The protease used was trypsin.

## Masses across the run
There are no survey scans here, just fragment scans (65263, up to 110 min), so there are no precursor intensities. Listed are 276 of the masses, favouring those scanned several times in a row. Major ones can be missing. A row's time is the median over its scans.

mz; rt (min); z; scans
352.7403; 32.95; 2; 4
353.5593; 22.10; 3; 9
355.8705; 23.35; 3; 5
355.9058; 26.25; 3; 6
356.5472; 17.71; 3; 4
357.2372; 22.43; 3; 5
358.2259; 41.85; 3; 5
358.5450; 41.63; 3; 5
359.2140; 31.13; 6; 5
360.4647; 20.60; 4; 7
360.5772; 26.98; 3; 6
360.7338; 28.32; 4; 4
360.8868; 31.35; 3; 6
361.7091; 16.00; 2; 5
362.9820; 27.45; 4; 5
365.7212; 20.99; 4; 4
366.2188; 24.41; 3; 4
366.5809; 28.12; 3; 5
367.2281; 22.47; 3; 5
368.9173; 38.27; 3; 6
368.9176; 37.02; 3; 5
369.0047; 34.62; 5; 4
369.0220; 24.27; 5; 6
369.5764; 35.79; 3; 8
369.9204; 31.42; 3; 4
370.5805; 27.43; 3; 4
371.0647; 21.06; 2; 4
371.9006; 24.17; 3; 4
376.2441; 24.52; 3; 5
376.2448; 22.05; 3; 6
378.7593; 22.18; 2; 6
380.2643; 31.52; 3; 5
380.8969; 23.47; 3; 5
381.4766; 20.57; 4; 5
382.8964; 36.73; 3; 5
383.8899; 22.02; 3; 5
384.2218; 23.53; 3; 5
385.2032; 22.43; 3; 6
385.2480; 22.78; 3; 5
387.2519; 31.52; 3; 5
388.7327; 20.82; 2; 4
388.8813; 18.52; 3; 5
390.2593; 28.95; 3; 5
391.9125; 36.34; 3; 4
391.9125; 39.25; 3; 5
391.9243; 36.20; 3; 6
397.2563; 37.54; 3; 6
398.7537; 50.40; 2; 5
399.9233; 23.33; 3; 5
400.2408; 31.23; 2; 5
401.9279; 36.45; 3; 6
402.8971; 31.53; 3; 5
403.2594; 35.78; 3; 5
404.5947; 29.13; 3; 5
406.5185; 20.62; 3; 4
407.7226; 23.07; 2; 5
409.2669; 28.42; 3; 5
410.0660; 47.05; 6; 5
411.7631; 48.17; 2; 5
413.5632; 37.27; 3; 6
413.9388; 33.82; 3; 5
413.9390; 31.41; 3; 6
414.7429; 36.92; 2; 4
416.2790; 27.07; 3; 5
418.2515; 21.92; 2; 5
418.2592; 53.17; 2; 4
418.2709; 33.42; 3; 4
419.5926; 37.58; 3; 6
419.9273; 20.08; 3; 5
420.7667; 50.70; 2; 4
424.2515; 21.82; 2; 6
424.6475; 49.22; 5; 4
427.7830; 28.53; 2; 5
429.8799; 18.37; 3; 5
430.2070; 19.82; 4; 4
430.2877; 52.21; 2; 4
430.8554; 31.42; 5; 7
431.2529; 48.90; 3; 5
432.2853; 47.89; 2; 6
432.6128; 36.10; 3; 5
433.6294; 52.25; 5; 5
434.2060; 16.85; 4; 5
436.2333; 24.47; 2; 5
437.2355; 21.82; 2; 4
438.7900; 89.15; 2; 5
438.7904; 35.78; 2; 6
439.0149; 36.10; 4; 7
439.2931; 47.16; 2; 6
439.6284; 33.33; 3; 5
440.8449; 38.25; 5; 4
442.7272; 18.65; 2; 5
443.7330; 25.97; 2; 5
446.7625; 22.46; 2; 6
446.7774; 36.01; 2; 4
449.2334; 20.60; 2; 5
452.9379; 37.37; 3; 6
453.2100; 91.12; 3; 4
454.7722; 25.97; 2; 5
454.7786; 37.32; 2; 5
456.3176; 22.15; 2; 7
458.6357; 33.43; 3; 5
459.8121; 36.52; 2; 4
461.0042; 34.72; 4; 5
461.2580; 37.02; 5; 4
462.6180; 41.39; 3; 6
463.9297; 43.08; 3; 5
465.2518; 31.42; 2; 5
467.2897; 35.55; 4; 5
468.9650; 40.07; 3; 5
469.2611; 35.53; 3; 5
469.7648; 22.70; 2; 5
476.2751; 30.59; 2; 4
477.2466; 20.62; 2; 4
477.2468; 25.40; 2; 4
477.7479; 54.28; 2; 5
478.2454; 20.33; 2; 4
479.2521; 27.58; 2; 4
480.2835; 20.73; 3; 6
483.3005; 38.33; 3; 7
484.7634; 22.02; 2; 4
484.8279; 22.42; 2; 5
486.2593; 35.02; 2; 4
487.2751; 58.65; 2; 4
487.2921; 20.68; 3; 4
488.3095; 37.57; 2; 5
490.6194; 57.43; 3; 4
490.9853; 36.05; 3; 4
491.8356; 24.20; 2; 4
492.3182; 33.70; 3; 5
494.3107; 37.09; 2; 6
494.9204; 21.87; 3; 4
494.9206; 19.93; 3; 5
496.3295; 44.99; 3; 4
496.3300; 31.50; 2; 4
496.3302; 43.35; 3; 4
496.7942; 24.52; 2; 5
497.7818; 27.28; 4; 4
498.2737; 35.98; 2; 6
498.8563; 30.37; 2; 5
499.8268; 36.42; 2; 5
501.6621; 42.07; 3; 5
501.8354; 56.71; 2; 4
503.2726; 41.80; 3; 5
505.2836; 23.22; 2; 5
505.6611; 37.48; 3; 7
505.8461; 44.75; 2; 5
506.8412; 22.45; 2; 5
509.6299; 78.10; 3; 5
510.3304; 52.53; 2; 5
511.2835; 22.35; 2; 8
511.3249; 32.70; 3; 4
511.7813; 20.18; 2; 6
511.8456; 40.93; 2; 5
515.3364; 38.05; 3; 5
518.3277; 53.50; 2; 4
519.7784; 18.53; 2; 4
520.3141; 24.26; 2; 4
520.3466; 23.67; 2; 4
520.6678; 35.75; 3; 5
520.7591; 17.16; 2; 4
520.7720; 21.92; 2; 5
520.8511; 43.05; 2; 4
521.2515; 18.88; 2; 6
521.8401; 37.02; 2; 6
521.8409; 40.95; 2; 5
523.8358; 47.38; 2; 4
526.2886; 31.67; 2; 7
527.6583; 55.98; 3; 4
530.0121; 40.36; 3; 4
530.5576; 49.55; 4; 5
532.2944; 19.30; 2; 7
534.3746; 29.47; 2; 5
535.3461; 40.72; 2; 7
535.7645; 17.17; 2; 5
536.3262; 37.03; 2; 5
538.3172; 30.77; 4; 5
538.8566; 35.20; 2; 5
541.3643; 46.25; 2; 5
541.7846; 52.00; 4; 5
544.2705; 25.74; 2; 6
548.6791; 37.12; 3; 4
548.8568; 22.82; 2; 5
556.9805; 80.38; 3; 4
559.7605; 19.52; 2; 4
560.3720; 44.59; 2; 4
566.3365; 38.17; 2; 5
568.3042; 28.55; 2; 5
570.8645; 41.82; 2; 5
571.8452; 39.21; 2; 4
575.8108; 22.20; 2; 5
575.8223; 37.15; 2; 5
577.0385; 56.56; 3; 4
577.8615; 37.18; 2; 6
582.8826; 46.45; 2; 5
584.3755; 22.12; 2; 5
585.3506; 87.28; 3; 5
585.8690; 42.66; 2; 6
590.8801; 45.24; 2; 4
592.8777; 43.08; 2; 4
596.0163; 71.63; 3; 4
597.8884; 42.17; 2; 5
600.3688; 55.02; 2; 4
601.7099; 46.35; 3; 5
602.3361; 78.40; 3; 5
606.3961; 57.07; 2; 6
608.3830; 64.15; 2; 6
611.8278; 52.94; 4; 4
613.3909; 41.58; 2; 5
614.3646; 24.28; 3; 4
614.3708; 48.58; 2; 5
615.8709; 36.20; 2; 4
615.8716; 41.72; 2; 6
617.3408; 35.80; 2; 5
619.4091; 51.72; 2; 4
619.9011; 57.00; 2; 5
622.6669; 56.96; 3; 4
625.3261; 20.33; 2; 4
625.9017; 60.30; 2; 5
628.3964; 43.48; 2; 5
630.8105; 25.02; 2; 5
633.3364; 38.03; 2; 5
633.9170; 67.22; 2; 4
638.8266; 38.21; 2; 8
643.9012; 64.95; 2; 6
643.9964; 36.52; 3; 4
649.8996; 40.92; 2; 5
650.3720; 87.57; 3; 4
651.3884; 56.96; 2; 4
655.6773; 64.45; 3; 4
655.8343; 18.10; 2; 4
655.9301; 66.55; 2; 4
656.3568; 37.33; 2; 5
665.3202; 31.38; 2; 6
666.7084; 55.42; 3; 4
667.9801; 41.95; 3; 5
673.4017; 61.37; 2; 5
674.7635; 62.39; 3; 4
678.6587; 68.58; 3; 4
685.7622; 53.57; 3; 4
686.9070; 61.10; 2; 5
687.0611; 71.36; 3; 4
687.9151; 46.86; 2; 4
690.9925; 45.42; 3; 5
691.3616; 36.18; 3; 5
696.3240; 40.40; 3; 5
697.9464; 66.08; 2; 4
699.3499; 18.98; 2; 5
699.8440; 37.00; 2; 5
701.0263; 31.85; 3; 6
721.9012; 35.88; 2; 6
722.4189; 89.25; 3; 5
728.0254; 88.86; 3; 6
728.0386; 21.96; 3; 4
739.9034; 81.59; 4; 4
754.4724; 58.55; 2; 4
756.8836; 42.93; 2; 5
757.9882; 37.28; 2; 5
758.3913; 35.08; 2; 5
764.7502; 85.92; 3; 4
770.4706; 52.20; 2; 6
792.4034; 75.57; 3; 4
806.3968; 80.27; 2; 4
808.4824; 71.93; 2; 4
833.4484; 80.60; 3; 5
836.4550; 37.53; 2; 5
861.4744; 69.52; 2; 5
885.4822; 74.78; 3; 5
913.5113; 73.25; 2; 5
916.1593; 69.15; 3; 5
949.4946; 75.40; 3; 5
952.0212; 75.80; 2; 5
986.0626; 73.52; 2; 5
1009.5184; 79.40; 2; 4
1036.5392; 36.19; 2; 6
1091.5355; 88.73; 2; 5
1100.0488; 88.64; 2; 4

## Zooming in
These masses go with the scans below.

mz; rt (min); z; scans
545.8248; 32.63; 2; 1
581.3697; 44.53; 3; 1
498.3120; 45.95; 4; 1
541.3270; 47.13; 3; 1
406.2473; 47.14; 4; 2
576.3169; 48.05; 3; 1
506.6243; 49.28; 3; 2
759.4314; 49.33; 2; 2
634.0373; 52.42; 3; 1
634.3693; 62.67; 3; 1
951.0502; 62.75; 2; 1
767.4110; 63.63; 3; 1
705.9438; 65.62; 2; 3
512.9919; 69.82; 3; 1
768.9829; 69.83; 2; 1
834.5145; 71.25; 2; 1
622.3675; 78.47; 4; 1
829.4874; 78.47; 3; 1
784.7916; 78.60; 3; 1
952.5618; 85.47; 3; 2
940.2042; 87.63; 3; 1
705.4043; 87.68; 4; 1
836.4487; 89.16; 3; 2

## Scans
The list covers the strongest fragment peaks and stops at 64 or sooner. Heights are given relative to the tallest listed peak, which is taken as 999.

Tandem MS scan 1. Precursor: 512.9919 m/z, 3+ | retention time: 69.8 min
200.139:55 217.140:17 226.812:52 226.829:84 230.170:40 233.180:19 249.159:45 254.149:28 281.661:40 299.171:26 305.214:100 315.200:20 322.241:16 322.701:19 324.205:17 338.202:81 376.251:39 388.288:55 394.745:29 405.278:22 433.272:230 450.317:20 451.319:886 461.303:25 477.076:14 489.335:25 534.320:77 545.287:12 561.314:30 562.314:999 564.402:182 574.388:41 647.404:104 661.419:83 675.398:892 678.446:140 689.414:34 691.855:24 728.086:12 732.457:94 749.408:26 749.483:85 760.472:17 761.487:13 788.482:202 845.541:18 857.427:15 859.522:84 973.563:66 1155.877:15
Sequence: (+304.21)-QELLANIK(+304.21)
Certainty: 99%
Marked peaks:
  451.319 y1
  564.402 y2
  678.446 y3
  749.483 y4
  433.272 b1
  562.314 b2
  675.398 b3
  788.482 b4
  859.522 b5
  973.563 b6
  661.419 y3-17
  732.457 y4-17
  845.541 y5-17
  545.287 b2-17
  405.278 a1
  534.320 a2
  647.404 a3
  299.171 int(LAN)
  305.214 cleaved tag

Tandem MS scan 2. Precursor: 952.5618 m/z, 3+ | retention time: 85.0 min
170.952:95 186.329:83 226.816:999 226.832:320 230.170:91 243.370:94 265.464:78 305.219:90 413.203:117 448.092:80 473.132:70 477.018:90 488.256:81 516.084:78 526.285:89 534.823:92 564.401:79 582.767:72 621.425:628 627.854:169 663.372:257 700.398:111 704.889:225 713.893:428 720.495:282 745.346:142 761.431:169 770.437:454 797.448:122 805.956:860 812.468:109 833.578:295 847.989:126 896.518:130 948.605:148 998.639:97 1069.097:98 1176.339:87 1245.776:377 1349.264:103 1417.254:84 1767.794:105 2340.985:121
Sequence: (+304.21)-W(+15.99)K(+304.21)EGEATLAPSLDLVGK(+304.21)I
Certainty: 75%
Marked peaks:
  564.401 y2
  621.425 y3
  720.495 y4
  833.578 y5
  948.605 y6
  1245.776 y9
  534.823 b3^2
  627.854 b5^2
  663.372 b6^2
  713.893 b7^2
  770.437 b8^2
  805.956 b9^2
  704.889 b7-18^2
  761.431 b8-18^2
  797.448 b9-17^2
  413.203 int(PSLD)
  526.285 int(PSLDL)

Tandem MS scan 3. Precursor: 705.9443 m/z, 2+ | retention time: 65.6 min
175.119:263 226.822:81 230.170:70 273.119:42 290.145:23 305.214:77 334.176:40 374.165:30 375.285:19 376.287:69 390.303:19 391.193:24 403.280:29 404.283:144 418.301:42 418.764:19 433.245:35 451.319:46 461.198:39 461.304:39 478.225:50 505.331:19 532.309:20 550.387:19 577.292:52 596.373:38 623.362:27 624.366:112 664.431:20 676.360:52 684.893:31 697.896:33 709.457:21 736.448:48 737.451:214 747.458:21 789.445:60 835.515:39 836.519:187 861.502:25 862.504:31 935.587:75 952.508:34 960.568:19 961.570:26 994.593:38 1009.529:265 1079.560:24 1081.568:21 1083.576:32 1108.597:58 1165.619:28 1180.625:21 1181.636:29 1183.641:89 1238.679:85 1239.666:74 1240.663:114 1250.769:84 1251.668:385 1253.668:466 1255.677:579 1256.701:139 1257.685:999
Sequence: (+304.21)-LSLENVK(+304.21)
Certainty: 90%
Marked peaks:
  451.319 y1
  550.387 y2
  664.431 y3
  418.301 b1
  505.331 b2
  747.458 b4
  861.502 b5
  960.568 b6
  390.303 a1
  305.214 cleaved tag
Probably co-isolated: (+304.21)-VGYLVVSTDR, charge 2, m/z 706.91; its peaks: y1 175.119, y2 290.145, y3 391.193, b2 461.304, y4 478.225, y5 577.292, b3 624.366, y6 676.360, b4 737.451, y7 789.445, b5 836.519, b6 935.587, y8 952.508, y9 1009.529

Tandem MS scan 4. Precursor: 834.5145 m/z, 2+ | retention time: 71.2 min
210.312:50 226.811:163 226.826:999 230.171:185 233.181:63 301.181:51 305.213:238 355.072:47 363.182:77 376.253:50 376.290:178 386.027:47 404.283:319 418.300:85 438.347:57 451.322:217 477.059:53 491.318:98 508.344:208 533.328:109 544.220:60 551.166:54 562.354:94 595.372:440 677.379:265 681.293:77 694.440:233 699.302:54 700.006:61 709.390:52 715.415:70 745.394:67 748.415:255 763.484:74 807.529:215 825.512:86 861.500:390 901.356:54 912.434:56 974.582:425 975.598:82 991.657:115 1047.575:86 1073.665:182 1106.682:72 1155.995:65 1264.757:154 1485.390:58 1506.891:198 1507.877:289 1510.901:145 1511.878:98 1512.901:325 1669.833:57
Sequence: (+304.21)-VSADALLVSGK(+304.21)
Certainty: 99%
Marked peaks:
  451.322 y1
  508.344 y2
  595.372 y3
  694.440 y4
  807.529 y5
  991.657 y7
  1106.682 y8
  1264.757 y10
  404.283 b1
  491.318 b2
  562.354 b3
  677.379 b4
  748.415 b5
  861.500 b6
  974.582 b7
  1073.665 b8
  376.290 a1
  825.512 parent-18^2
  305.213 cleaved tag

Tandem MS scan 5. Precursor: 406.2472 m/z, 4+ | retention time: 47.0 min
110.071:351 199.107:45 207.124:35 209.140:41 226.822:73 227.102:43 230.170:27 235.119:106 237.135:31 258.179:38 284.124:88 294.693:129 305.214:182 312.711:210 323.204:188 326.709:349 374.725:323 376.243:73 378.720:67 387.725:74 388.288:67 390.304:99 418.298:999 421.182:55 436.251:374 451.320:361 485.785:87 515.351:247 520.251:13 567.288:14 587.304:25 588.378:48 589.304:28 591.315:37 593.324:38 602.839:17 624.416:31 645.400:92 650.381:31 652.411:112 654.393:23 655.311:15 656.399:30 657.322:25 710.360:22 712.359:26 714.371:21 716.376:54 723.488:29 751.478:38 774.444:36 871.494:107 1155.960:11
Sequence: (+304.21)-LPHVPEGHK(+304.21)
Certainty: 99%
Marked peaks:
  451.320 y1
  588.378 y2
  294.693 y2^2
  645.400 y3
  323.204 y3^2
  774.444 y4
  387.725 y4^2
  871.494 y5
  436.251 y5^2
  485.785 y6^2
  602.839 y8^2
  418.298 b1
  515.351 b2
  652.411 b3
  326.709 b3^2
  751.478 b4
  376.243 b4^2
  378.720 y4-18^2
  390.304 a1
  624.416 a3
  723.488 a4
  199.107 int(PE-28)
  207.124 int(PH-28)
  209.140 int(HV-28)
  227.102 int(PE)
  235.119 int(PH)
  237.135 int(HV)
  284.124 int(PEG)
  421.182 int(PEGH)
  110.071 Imm-H
  305.214 cleaved tag

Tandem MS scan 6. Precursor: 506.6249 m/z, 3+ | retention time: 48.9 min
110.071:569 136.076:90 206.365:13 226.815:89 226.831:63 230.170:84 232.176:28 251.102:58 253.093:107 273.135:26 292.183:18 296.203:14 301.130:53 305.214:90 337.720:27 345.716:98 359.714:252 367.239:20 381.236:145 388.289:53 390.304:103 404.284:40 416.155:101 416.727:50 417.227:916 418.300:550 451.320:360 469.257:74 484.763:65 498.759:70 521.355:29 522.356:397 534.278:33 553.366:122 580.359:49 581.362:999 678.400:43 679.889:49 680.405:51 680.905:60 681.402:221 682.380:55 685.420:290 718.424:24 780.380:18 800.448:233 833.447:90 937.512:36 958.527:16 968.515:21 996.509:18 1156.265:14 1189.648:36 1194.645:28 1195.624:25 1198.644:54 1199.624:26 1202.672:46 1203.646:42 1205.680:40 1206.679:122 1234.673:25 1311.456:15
Sequence: (+304.21)-LYHDYAK(+304.21)
Certainty: 99%
Marked peaks:
  451.320 y1
  522.356 y2
  685.420 y3
  800.448 y4
  937.512 y5
  469.257 y5^2
  418.300 b1
  581.362 b2
  718.424 b3
  359.714 b3^2
  833.447 b4
  417.227 b4^2
  996.509 b5
  498.759 b5^2
  534.278 b6^2
  390.304 a1
  553.366 a2
  968.515 a5
  253.093 int(HD)
  273.135 int(YH-28)
  301.130 int(YH)
  416.155 int(YHD)
  110.071 Imm-H
  136.076 Imm-Y
  305.214 cleaved tag

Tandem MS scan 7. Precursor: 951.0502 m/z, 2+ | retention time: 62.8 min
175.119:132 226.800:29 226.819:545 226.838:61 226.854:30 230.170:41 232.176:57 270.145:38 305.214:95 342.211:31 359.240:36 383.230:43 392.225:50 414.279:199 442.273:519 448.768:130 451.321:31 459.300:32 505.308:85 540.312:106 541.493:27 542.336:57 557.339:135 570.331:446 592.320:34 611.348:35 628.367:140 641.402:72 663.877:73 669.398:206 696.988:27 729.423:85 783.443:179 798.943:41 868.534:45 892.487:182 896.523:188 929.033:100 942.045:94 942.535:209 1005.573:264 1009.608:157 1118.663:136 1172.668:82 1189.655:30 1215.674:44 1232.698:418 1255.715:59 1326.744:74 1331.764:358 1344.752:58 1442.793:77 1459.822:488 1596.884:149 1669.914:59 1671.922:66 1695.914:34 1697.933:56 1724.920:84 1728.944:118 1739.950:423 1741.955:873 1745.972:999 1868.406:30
Sequence: (+304.21)-HQVNILYTAPTAIR
Certainty: 99%
Marked peaks:
  175.119 y1
  359.240 y3
  557.339 y5
  729.423 y7
  892.487 y8
  1005.573 y9
  1118.663 y10
  1232.698 y11
  1331.764 y12
  1459.822 y13
  442.273 b1
  570.331 b2
  669.398 b3
  783.443 b4
  896.523 b5
  1009.608 b6
  1172.668 b7
  1344.752 b9
  342.211 y3-17
  540.312 y5-17
  611.348 y6-17
  1215.674 y11-17
  1442.793 y13-17
  1255.715 b8-18
  1326.744 b9-18
  663.877 b9-18^2
  798.943 b12-17^2
  414.279 a1
  542.336 a2
  641.402 a3
  868.534 a5
  942.045 parent-18^2
  942.535 parent-17^2
  270.145 int(TAP)
  383.230 int(PTAI)
  305.214 cleaved tag

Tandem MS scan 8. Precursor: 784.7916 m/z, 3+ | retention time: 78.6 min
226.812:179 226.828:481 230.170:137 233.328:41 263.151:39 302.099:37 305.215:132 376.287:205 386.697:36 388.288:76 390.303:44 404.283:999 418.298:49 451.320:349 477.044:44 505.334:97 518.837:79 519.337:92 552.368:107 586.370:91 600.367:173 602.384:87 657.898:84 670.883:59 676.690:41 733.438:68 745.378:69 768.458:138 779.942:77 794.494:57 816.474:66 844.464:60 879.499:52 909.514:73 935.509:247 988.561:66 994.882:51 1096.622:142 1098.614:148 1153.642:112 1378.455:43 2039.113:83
Sequence: (+304.21)-IDK(+304.21)AYPFDELTK(+304.21)
Certainty: 99%
Marked peaks:
  451.320 y1
  552.368 y2
  794.494 y4
  909.514 y5
  1153.642 y7
  418.298 b1
  518.837 b4^2
  600.367 b5^2
  779.942 b8^2
  844.464 b9^2
  390.303 a1
  505.334 a2
  305.215 cleaved tag
  519.337 b4^2 M+1

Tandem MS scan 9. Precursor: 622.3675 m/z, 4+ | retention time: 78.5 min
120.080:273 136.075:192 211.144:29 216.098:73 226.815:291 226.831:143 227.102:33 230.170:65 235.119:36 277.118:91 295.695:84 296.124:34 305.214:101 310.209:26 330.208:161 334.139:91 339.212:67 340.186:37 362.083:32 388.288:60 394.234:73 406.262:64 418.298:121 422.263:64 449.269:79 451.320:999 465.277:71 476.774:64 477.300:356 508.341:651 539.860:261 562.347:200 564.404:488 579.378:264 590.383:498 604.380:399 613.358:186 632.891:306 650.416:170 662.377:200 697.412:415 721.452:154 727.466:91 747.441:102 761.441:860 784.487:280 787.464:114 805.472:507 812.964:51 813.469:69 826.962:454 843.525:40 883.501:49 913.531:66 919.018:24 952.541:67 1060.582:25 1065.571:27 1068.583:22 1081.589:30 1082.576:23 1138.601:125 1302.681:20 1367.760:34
Sequence: (+304.21)-ILDK(+304.21)EGEQMLAAAGK(+304.21)
Certainty: 99%
Marked peaks:
  451.320 y1
  508.341 y2
  579.378 y3
  650.416 y4
  721.452 y5
  418.298 b1
  539.860 b4^2
  604.380 b5^2
  632.891 b6^2
  697.412 b7^2
  761.441 b8^2
  826.962 b9^2
  883.501 b10^2
  919.018 b11^2
  562.347 y3-17
  305.214 cleaved tag
Probably co-isolated: (+304.21)-TAISQFEGYIK(+304.21), charge 3, m/z 622.36; its peaks: b2 477.300, y2 564.404, b3 590.383, y3 727.466, y4 784.487, b5 805.472, y5 913.531, b6 952.541, b7 1081.589, b8 1138.601

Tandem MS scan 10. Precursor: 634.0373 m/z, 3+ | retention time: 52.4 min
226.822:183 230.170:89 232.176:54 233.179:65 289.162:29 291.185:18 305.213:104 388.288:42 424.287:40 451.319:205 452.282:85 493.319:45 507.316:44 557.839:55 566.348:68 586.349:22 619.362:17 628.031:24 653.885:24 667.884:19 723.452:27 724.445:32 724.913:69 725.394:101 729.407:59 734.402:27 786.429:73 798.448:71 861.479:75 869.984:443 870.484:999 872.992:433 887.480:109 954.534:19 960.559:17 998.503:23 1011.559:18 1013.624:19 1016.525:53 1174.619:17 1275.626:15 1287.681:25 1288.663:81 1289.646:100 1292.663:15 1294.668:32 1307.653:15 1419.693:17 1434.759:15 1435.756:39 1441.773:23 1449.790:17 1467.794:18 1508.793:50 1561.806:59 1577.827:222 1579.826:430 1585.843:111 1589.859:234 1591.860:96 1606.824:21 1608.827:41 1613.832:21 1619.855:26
Sequence: (+304.21)-FK(+304.21)ETGYDK(+304.21)
Certainty: 99%
Marked peaks:
  451.319 y1
  566.348 y2
  729.407 y3
  786.429 y4
  887.480 y5
  1016.525 y6
  724.913 y7^2
  452.282 b1
  1013.624 b3
  507.316 b3^2
  557.839 b4^2
  586.349 b5^2
  667.884 b6^2
  1449.790 b7
  725.394 b7^2
  998.503 y6-18
  424.287 a1
  628.031 parent-18^3
  305.213 cleaved tag

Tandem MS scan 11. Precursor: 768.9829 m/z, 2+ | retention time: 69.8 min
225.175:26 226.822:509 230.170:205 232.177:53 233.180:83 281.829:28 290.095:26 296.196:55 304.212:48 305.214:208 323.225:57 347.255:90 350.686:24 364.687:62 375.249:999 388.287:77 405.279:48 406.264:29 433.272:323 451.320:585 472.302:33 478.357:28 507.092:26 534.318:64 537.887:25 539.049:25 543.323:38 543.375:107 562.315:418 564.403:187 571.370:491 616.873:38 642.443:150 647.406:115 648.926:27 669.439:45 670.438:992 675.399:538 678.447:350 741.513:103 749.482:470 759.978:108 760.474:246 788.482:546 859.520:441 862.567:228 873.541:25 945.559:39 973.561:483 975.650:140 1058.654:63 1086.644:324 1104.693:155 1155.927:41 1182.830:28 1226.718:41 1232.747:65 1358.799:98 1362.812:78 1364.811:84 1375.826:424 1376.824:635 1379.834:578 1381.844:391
The same neutral mass as scan 1, in a different charge state and at about the same time. Recurring here: that scan's b3, b4, b5, b6, y1, y2, y3 and y4.
Sequence: (+304.21)-QELLANIK(+304.21)
Certainty: 99%
Marked peaks:
  451.320 y1
  564.403 y2
  678.447 y3
  749.482 y4
  375.249 y4^2
  862.567 y5
  975.650 y6
  1104.693 y7
  433.272 b1
  562.315 b2
  675.399 b3
  788.482 b4
  859.520 b5
  973.561 b6
  1086.644 b7
  405.279 a1
  534.318 a2
  647.406 a3
  1058.654 a7
  759.978 parent-18^2
  760.474 parent-17^2
  305.214 cleaved tag

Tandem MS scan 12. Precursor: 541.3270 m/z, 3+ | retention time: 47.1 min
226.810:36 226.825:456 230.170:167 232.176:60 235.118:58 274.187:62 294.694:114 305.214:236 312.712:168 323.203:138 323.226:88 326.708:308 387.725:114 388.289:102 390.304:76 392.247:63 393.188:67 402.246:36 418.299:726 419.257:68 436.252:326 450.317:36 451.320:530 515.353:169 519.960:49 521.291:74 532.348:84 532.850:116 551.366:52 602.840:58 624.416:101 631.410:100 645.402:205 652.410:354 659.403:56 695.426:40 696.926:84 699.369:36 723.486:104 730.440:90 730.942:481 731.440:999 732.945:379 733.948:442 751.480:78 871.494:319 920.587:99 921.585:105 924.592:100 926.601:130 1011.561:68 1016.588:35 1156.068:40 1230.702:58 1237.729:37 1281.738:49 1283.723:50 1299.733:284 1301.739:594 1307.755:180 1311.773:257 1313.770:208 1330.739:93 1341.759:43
Same neutral mass as scan 5, in a different charge state and at about the same time. The peaks in common include scan 5's y1, y2^2, y3, y3^2, y4^2, y5, y5^2 and y8^2.
Sequence: (+304.21)-LPHVPEGHK(+304.21)
Certainty: 99%
Marked peaks:
  451.320 y1
  294.694 y2^2
  645.402 y3
  323.203 y3^2
  387.725 y4^2
  871.494 y5
  436.252 y5^2
  602.840 y8^2
  418.299 b1
  515.353 b2
  652.410 b3
  326.708 b3^2
  751.480 b4
  1016.588 b7-18
  390.304 a1
  624.416 a3
  723.486 a4
  305.214 cleaved tag

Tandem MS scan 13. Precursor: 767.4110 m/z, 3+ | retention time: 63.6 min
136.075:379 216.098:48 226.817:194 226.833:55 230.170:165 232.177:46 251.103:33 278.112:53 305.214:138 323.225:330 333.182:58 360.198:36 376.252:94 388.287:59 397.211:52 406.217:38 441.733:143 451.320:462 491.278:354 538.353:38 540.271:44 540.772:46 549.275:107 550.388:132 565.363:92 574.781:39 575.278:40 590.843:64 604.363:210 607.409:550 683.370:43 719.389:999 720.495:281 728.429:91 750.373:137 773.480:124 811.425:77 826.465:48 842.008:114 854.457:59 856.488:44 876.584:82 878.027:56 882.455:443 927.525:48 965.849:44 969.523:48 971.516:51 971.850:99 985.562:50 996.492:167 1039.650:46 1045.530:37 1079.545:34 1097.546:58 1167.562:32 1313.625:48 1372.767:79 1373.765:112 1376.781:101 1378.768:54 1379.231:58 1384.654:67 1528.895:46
Sequence: (+304.21)-NYTQAYSQIAQYNK(+304.21)
Certainty: 99%
Marked peaks:
  451.320 y1
  565.363 y2
  728.429 y3
  856.488 y4
  927.525 y5
  683.370 b3
  811.425 b4
  1045.530 b6
  136.075 Imm-Y
  305.214 cleaved tag

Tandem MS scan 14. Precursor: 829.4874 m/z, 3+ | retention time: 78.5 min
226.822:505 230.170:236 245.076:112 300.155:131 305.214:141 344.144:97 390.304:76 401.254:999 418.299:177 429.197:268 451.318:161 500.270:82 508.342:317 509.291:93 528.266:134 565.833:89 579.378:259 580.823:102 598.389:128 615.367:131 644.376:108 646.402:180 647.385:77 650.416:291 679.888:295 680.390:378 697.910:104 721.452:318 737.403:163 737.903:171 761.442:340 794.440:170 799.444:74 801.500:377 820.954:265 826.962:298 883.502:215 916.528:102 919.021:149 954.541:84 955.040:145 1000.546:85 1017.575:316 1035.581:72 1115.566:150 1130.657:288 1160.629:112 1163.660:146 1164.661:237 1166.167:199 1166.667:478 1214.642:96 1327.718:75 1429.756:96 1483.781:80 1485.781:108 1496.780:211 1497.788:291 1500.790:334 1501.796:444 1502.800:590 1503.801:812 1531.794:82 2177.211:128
The same neutral mass as scan 9, at another charge and at about the same time. Recurring here: scan 9's b9^2, b10^2, b11^2, y1, y2, y3, y4 and y5.
Sequence: (+304.21)-ILDK(+304.21)EGEQMLAAAGK(+304.21)
Certainty: 99%
Marked peaks:
  451.318 y1
  508.342 y2
  579.378 y3
  650.416 y4
  721.452 y5
  418.299 b1
  761.442 b8^2
  826.962 b9^2
  883.502 b10^2
  919.021 b11^2
  954.541 b12^2
  390.304 a1
  305.214 cleaved tag
  955.040 b12^2 M+1
Probably co-isolated: (+304.21)-QFVDTYGVIPDHNVFK(+304.21), charge 3, m/z 829.79; its peaks: y2 598.389, b4 794.440, b7 1115.566, b8 1214.642, b9 1327.718

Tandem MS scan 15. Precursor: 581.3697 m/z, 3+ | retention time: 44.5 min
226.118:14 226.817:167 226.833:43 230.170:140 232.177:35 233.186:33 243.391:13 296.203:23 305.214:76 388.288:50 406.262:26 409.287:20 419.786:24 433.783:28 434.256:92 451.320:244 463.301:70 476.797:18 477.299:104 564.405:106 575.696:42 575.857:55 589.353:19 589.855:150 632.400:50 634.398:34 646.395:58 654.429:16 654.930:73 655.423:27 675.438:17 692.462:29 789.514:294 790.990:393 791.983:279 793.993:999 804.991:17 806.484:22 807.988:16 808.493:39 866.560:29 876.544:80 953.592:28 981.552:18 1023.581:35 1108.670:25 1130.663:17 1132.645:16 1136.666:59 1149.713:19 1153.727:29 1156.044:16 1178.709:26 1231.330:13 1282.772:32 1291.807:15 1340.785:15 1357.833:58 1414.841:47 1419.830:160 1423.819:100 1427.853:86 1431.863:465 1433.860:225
Sequence: (+304.21)-EK(+304.21)SPQIK(+304.21)
Certainty: 99%
Marked peaks:
  451.320 y1
  564.405 y2
  692.462 y3
  789.514 y4
  876.544 y5
  654.930 y6^2
  434.256 b1
  866.560 b2
  433.783 b2^2
  953.592 b3
  477.299 b3^2
  1178.709 b5
  589.855 b5^2
  646.395 b6^2
  675.438 y3-17
  406.262 a1
  575.696 parent-17^3
  305.214 cleaved tag

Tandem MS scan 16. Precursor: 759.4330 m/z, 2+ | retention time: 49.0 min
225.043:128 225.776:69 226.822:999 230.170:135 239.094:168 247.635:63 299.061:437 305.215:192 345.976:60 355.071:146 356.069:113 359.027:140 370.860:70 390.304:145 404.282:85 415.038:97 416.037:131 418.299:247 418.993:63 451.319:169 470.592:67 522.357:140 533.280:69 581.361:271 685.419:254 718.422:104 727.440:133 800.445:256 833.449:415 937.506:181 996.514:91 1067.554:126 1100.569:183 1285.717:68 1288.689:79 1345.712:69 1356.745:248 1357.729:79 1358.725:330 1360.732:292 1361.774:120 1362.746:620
Same neutral mass as scan 6, in a different charge state and at about the same time. The peaks in common include that scan's b3, b4, b5, y1, y2, y3, y4 and y5.
Sequence: (+304.21)-LYHDYAK(+304.21)
Certainty: 99%
Marked peaks:
  451.319 y1
  522.357 y2
  685.419 y3
  800.445 y4
  937.506 y5
  1100.569 y6
  418.299 b1
  581.361 b2
  718.422 b3
  833.449 b4
  996.514 b5
  1067.554 b6
  390.304 a1
  305.215 cleaved tag

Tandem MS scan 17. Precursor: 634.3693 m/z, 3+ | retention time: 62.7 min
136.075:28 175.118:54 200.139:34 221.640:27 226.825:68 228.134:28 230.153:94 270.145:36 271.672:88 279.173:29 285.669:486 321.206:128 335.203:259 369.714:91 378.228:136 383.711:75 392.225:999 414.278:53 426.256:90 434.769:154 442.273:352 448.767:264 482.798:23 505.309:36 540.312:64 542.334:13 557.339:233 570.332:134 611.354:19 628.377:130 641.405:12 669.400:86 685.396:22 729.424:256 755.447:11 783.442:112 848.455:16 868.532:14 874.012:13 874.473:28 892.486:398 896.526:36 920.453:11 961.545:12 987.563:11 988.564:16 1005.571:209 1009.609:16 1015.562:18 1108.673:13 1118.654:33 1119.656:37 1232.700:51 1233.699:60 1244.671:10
Same neutral mass as scan 7, in a different charge state and at about the same time. The peaks in common include that scan's b6, y1, y5, y7, y8, y9, y10 and y11.
Sequence: (+304.21)-HQVNILYTAPTAIR
Certainty: 99%
Marked peaks:
  175.118 y1
  557.339 y5
  279.173 y5^2
  628.377 y6
  729.424 y7
  892.486 y8
  1005.571 y9
  1118.654 y10
  1232.700 y11
  442.273 b1
  221.640 b1^2
  570.332 b2
  285.669 b2^2
  669.400 b3
  335.203 b3^2
  783.442 b4
  392.225 b4^2
  896.526 b5
  448.767 b5^2
  1009.609 b6
  505.309 b6^2
  540.312 y5-17
  611.354 y6-17
  874.473 y8-18
  987.563 y9-18
  383.711 b4-17^2
  414.278 a1
  542.334 a2
  641.405 a3
  755.447 a4
  868.532 a5
  200.139 int(QV-28)
  228.134 int(QV)
  270.145 int(TAP)
  136.075 Imm-Y
  1119.656 y10 M+1
  1233.699 y11 M+1

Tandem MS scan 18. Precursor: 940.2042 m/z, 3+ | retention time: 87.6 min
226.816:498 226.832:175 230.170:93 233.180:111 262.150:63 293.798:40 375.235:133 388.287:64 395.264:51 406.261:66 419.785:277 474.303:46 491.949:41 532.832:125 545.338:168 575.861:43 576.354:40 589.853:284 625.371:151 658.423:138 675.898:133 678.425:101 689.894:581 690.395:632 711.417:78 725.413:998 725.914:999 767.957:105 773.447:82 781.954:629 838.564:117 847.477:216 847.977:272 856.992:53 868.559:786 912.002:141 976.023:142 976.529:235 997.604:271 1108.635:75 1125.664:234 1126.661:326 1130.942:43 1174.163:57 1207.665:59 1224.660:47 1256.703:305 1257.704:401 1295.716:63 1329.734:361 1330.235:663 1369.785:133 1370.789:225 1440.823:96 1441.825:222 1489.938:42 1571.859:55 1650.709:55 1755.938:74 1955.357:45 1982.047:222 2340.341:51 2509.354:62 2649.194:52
Sequence: (+304.21)-TK(+304.21)PENAEALMQEPLIAVLSR
Certainty: 99%
Marked peaks:
  262.150 y2
  375.235 y3
  474.303 y4
  545.338 y5
  658.423 y6
  868.559 y8
  997.604 y9
  1125.664 y10
  1256.703 y11
  1369.785 y12
  1440.823 y13
  406.261 b1
  838.564 b2
  419.785 b2^2
  532.832 b4^2
  589.853 b5^2
  625.371 b6^2
  689.894 b7^2
  725.413 b8^2
  781.954 b9^2
  847.477 b10^2
  976.023 b12^2
  1108.635 y10-17
  773.447 b9-17^2
  395.264 int(PLIA)
  690.395 b7^2 M+1
  725.914 b8^2 M+1
  847.977 b10^2 M+1
  976.529 b12^2 M+1
  1126.661 y10 M+1
  1257.704 y11 M+1

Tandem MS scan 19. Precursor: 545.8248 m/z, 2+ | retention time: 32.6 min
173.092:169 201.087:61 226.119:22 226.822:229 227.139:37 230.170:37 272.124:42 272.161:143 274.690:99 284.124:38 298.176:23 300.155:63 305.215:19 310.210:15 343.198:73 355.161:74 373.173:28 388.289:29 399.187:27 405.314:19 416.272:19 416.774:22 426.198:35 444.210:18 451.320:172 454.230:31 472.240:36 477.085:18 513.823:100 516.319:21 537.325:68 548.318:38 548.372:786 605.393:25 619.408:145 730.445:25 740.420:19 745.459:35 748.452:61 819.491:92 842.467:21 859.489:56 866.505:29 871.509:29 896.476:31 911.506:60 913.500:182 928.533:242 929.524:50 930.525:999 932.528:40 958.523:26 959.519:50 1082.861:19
Sequence: TAVAEAPK(+304.21)
Certainty: 99%
Marked peaks:
  451.320 y1
  548.372 y2
  619.408 y3
  748.452 y4
  819.491 y5
  173.092 b2
  272.161 b3
  343.198 b4
  472.240 b5
  730.445 y4-18
  454.230 b5-18
  272.124 int(AEA)
  300.155 int(VAE)
  305.215 cleaved tag

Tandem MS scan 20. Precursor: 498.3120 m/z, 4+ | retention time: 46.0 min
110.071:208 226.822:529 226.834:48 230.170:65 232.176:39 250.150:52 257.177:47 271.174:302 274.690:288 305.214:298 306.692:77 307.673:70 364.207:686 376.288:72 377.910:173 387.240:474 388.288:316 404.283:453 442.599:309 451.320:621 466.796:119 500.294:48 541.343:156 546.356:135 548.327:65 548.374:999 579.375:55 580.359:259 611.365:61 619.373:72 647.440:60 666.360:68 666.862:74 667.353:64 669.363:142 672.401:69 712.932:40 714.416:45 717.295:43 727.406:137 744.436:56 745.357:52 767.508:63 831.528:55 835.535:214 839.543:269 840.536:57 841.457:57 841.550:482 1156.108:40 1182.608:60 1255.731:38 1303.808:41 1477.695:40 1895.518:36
Sequence: (+304.21)-VHADK(+304.21)PSVPK(+304.21)
Certainty: 99%
Marked peaks:
  451.320 y1
  548.374 y2
  274.690 y2^2
  647.440 y3
  831.528 y5
  404.283 b1
  541.343 b2
  271.174 b2^2
  306.692 b3^2
  727.406 b4
  364.207 b4^2
  580.359 b5^2
  387.240 b5^3
  672.401 b7^2
  712.932 b8-18^2
  376.288 a1
  619.373 int(ADK(+304.21))
  110.071 Imm-H
  305.214 cleaved tag

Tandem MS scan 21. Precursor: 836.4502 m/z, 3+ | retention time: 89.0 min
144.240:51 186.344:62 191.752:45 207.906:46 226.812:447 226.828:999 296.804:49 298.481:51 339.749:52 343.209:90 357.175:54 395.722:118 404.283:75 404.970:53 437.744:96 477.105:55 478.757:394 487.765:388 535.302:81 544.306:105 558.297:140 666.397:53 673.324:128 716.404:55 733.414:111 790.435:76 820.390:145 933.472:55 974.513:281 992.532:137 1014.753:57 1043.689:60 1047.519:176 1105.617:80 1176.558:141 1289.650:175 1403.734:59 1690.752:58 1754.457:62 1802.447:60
Sequence: (+304.21)-VGGSQGTTILIENLFDNTPAR
Certainty: 99%
Marked peaks:
  343.209 y3
  558.297 y5
  673.324 y6
  820.390 y7
  933.472 y8
  1047.519 y9
  1176.558 y10
  1289.650 y11
  404.283 b1
  733.414 b5
  790.435 b6
  992.532 b8
  1105.617 b9
  974.513 b8-18
  357.175 int(IEN)

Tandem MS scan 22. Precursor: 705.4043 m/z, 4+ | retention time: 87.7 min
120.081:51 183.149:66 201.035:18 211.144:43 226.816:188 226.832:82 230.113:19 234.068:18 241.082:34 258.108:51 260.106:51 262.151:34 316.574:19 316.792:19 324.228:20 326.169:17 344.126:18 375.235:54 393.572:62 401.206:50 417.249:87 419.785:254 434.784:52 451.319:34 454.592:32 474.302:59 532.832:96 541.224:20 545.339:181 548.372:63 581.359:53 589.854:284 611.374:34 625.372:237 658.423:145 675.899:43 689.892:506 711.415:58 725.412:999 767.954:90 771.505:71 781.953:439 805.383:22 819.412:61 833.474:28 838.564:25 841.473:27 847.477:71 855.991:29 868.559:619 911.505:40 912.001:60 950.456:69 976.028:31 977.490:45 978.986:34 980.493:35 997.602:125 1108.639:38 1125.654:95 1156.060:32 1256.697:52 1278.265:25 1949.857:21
Same neutral mass as scan 18, in a different charge state and at about the same time. Recurring here: that scan's y3, y4, y5, y6, y8, y9, y10 and y11.
Sequence: (+304.21)-TK(+304.21)PENAEALMQEPLIAVLSR
Certainty: 99%
Marked peaks:
  262.151 y2
  375.235 y3
  474.302 y4
  545.339 y5
  658.423 y6
  771.505 y7
  868.559 y8
  434.784 y8^2
  997.602 y9
  1125.654 y10
  1256.697 y11
  838.564 b2
  419.785 b2^2
  532.832 b4^2
  589.854 b5^2
  625.372 b6^2
  689.892 b7^2
  725.412 b8^2
  781.953 b9^2
  847.477 b10^2
  911.505 b11^2
  976.028 b12^2
  1108.639 y10-17
  183.149 int(PL-28)
  211.144 int(PL)
  230.113 int(QE-28)
  258.108 int(QE)
  260.106 int(MQ)
  324.228 int(PLI)
  541.224 int(PENAE)
  912.001 b11^2 M+1

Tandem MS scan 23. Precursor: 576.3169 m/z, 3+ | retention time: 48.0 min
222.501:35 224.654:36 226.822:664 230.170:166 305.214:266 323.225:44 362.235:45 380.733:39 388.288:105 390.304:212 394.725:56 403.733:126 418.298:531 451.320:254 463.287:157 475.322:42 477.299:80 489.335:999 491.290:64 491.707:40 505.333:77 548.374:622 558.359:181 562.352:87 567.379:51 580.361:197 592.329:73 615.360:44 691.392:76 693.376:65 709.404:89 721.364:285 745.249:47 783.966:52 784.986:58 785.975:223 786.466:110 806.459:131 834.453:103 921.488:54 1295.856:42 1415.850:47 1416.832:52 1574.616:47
Sequence: (+304.21)-GETQ(+0.98)LSPEEK(+304.21)
Certainty: 98%
Marked peaks:
  451.320 y1
  580.361 y2
  709.404 y3
  806.459 y4
  403.733 y4^2
  362.235 b1
  592.329 b3
  721.364 b4
  834.453 b5
  921.488 b6
  562.352 y2-18
  691.392 y3-18
  394.725 y4-18^2
  463.287 a2
  693.376 a4
  305.214 cleaved tag

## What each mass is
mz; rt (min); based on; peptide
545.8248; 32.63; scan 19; TAVAEAPK(+304.21)
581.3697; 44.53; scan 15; (+304.21)-EK(+304.21)SPQIK(+304.21)
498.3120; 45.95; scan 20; (+304.21)-VHADK(+304.21)PSVPK(+304.21)
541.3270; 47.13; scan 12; (+304.21)-LPHVPEGHK(+304.21)
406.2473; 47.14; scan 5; (+304.21)-LPHVPEGHK(+304.21)
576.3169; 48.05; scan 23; (+304.21)-GETQ(+0.98)LSPEEK(+304.21)
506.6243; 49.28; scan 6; (+304.21)-LYHDYAK(+304.21)
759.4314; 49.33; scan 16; (+304.21)-LYHDYAK(+304.21)
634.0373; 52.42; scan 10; (+304.21)-FK(+304.21)ETGYDK(+304.21)
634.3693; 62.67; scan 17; (+304.21)-HQVNILYTAPTAIR
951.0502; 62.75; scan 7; (+304.21)-HQVNILYTAPTAIR
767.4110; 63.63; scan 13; (+304.21)-NYTQAYSQIAQYNK(+304.21)
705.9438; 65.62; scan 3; (+304.21)-LSLENVK(+304.21)
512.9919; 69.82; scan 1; (+304.21)-QELLANIK(+304.21)
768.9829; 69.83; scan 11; (+304.21)-QELLANIK(+304.21)
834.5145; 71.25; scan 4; (+304.21)-VSADALLVSGK(+304.21)
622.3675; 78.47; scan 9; (+304.21)-ILDK(+304.21)EGEQMLAAAGK(+304.21)
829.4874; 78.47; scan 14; (+304.21)-ILDK(+304.21)EGEQMLAAAGK(+304.21)
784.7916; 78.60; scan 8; (+304.21)-IDK(+304.21)AYPFDELTK(+304.21)
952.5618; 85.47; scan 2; (+304.21)-W(+15.99)K(+304.21)EGEATLAPSLDLVGK(+304.21)I (uncertain)
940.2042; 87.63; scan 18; (+304.21)-TK(+304.21)PENAEALMQEPLIAVLSR
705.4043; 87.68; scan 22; (+304.21)-TK(+304.21)PENAEALMQEPLIAVLSR
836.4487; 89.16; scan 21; (+304.21)-VGGSQGTTILIENLFDNTPAR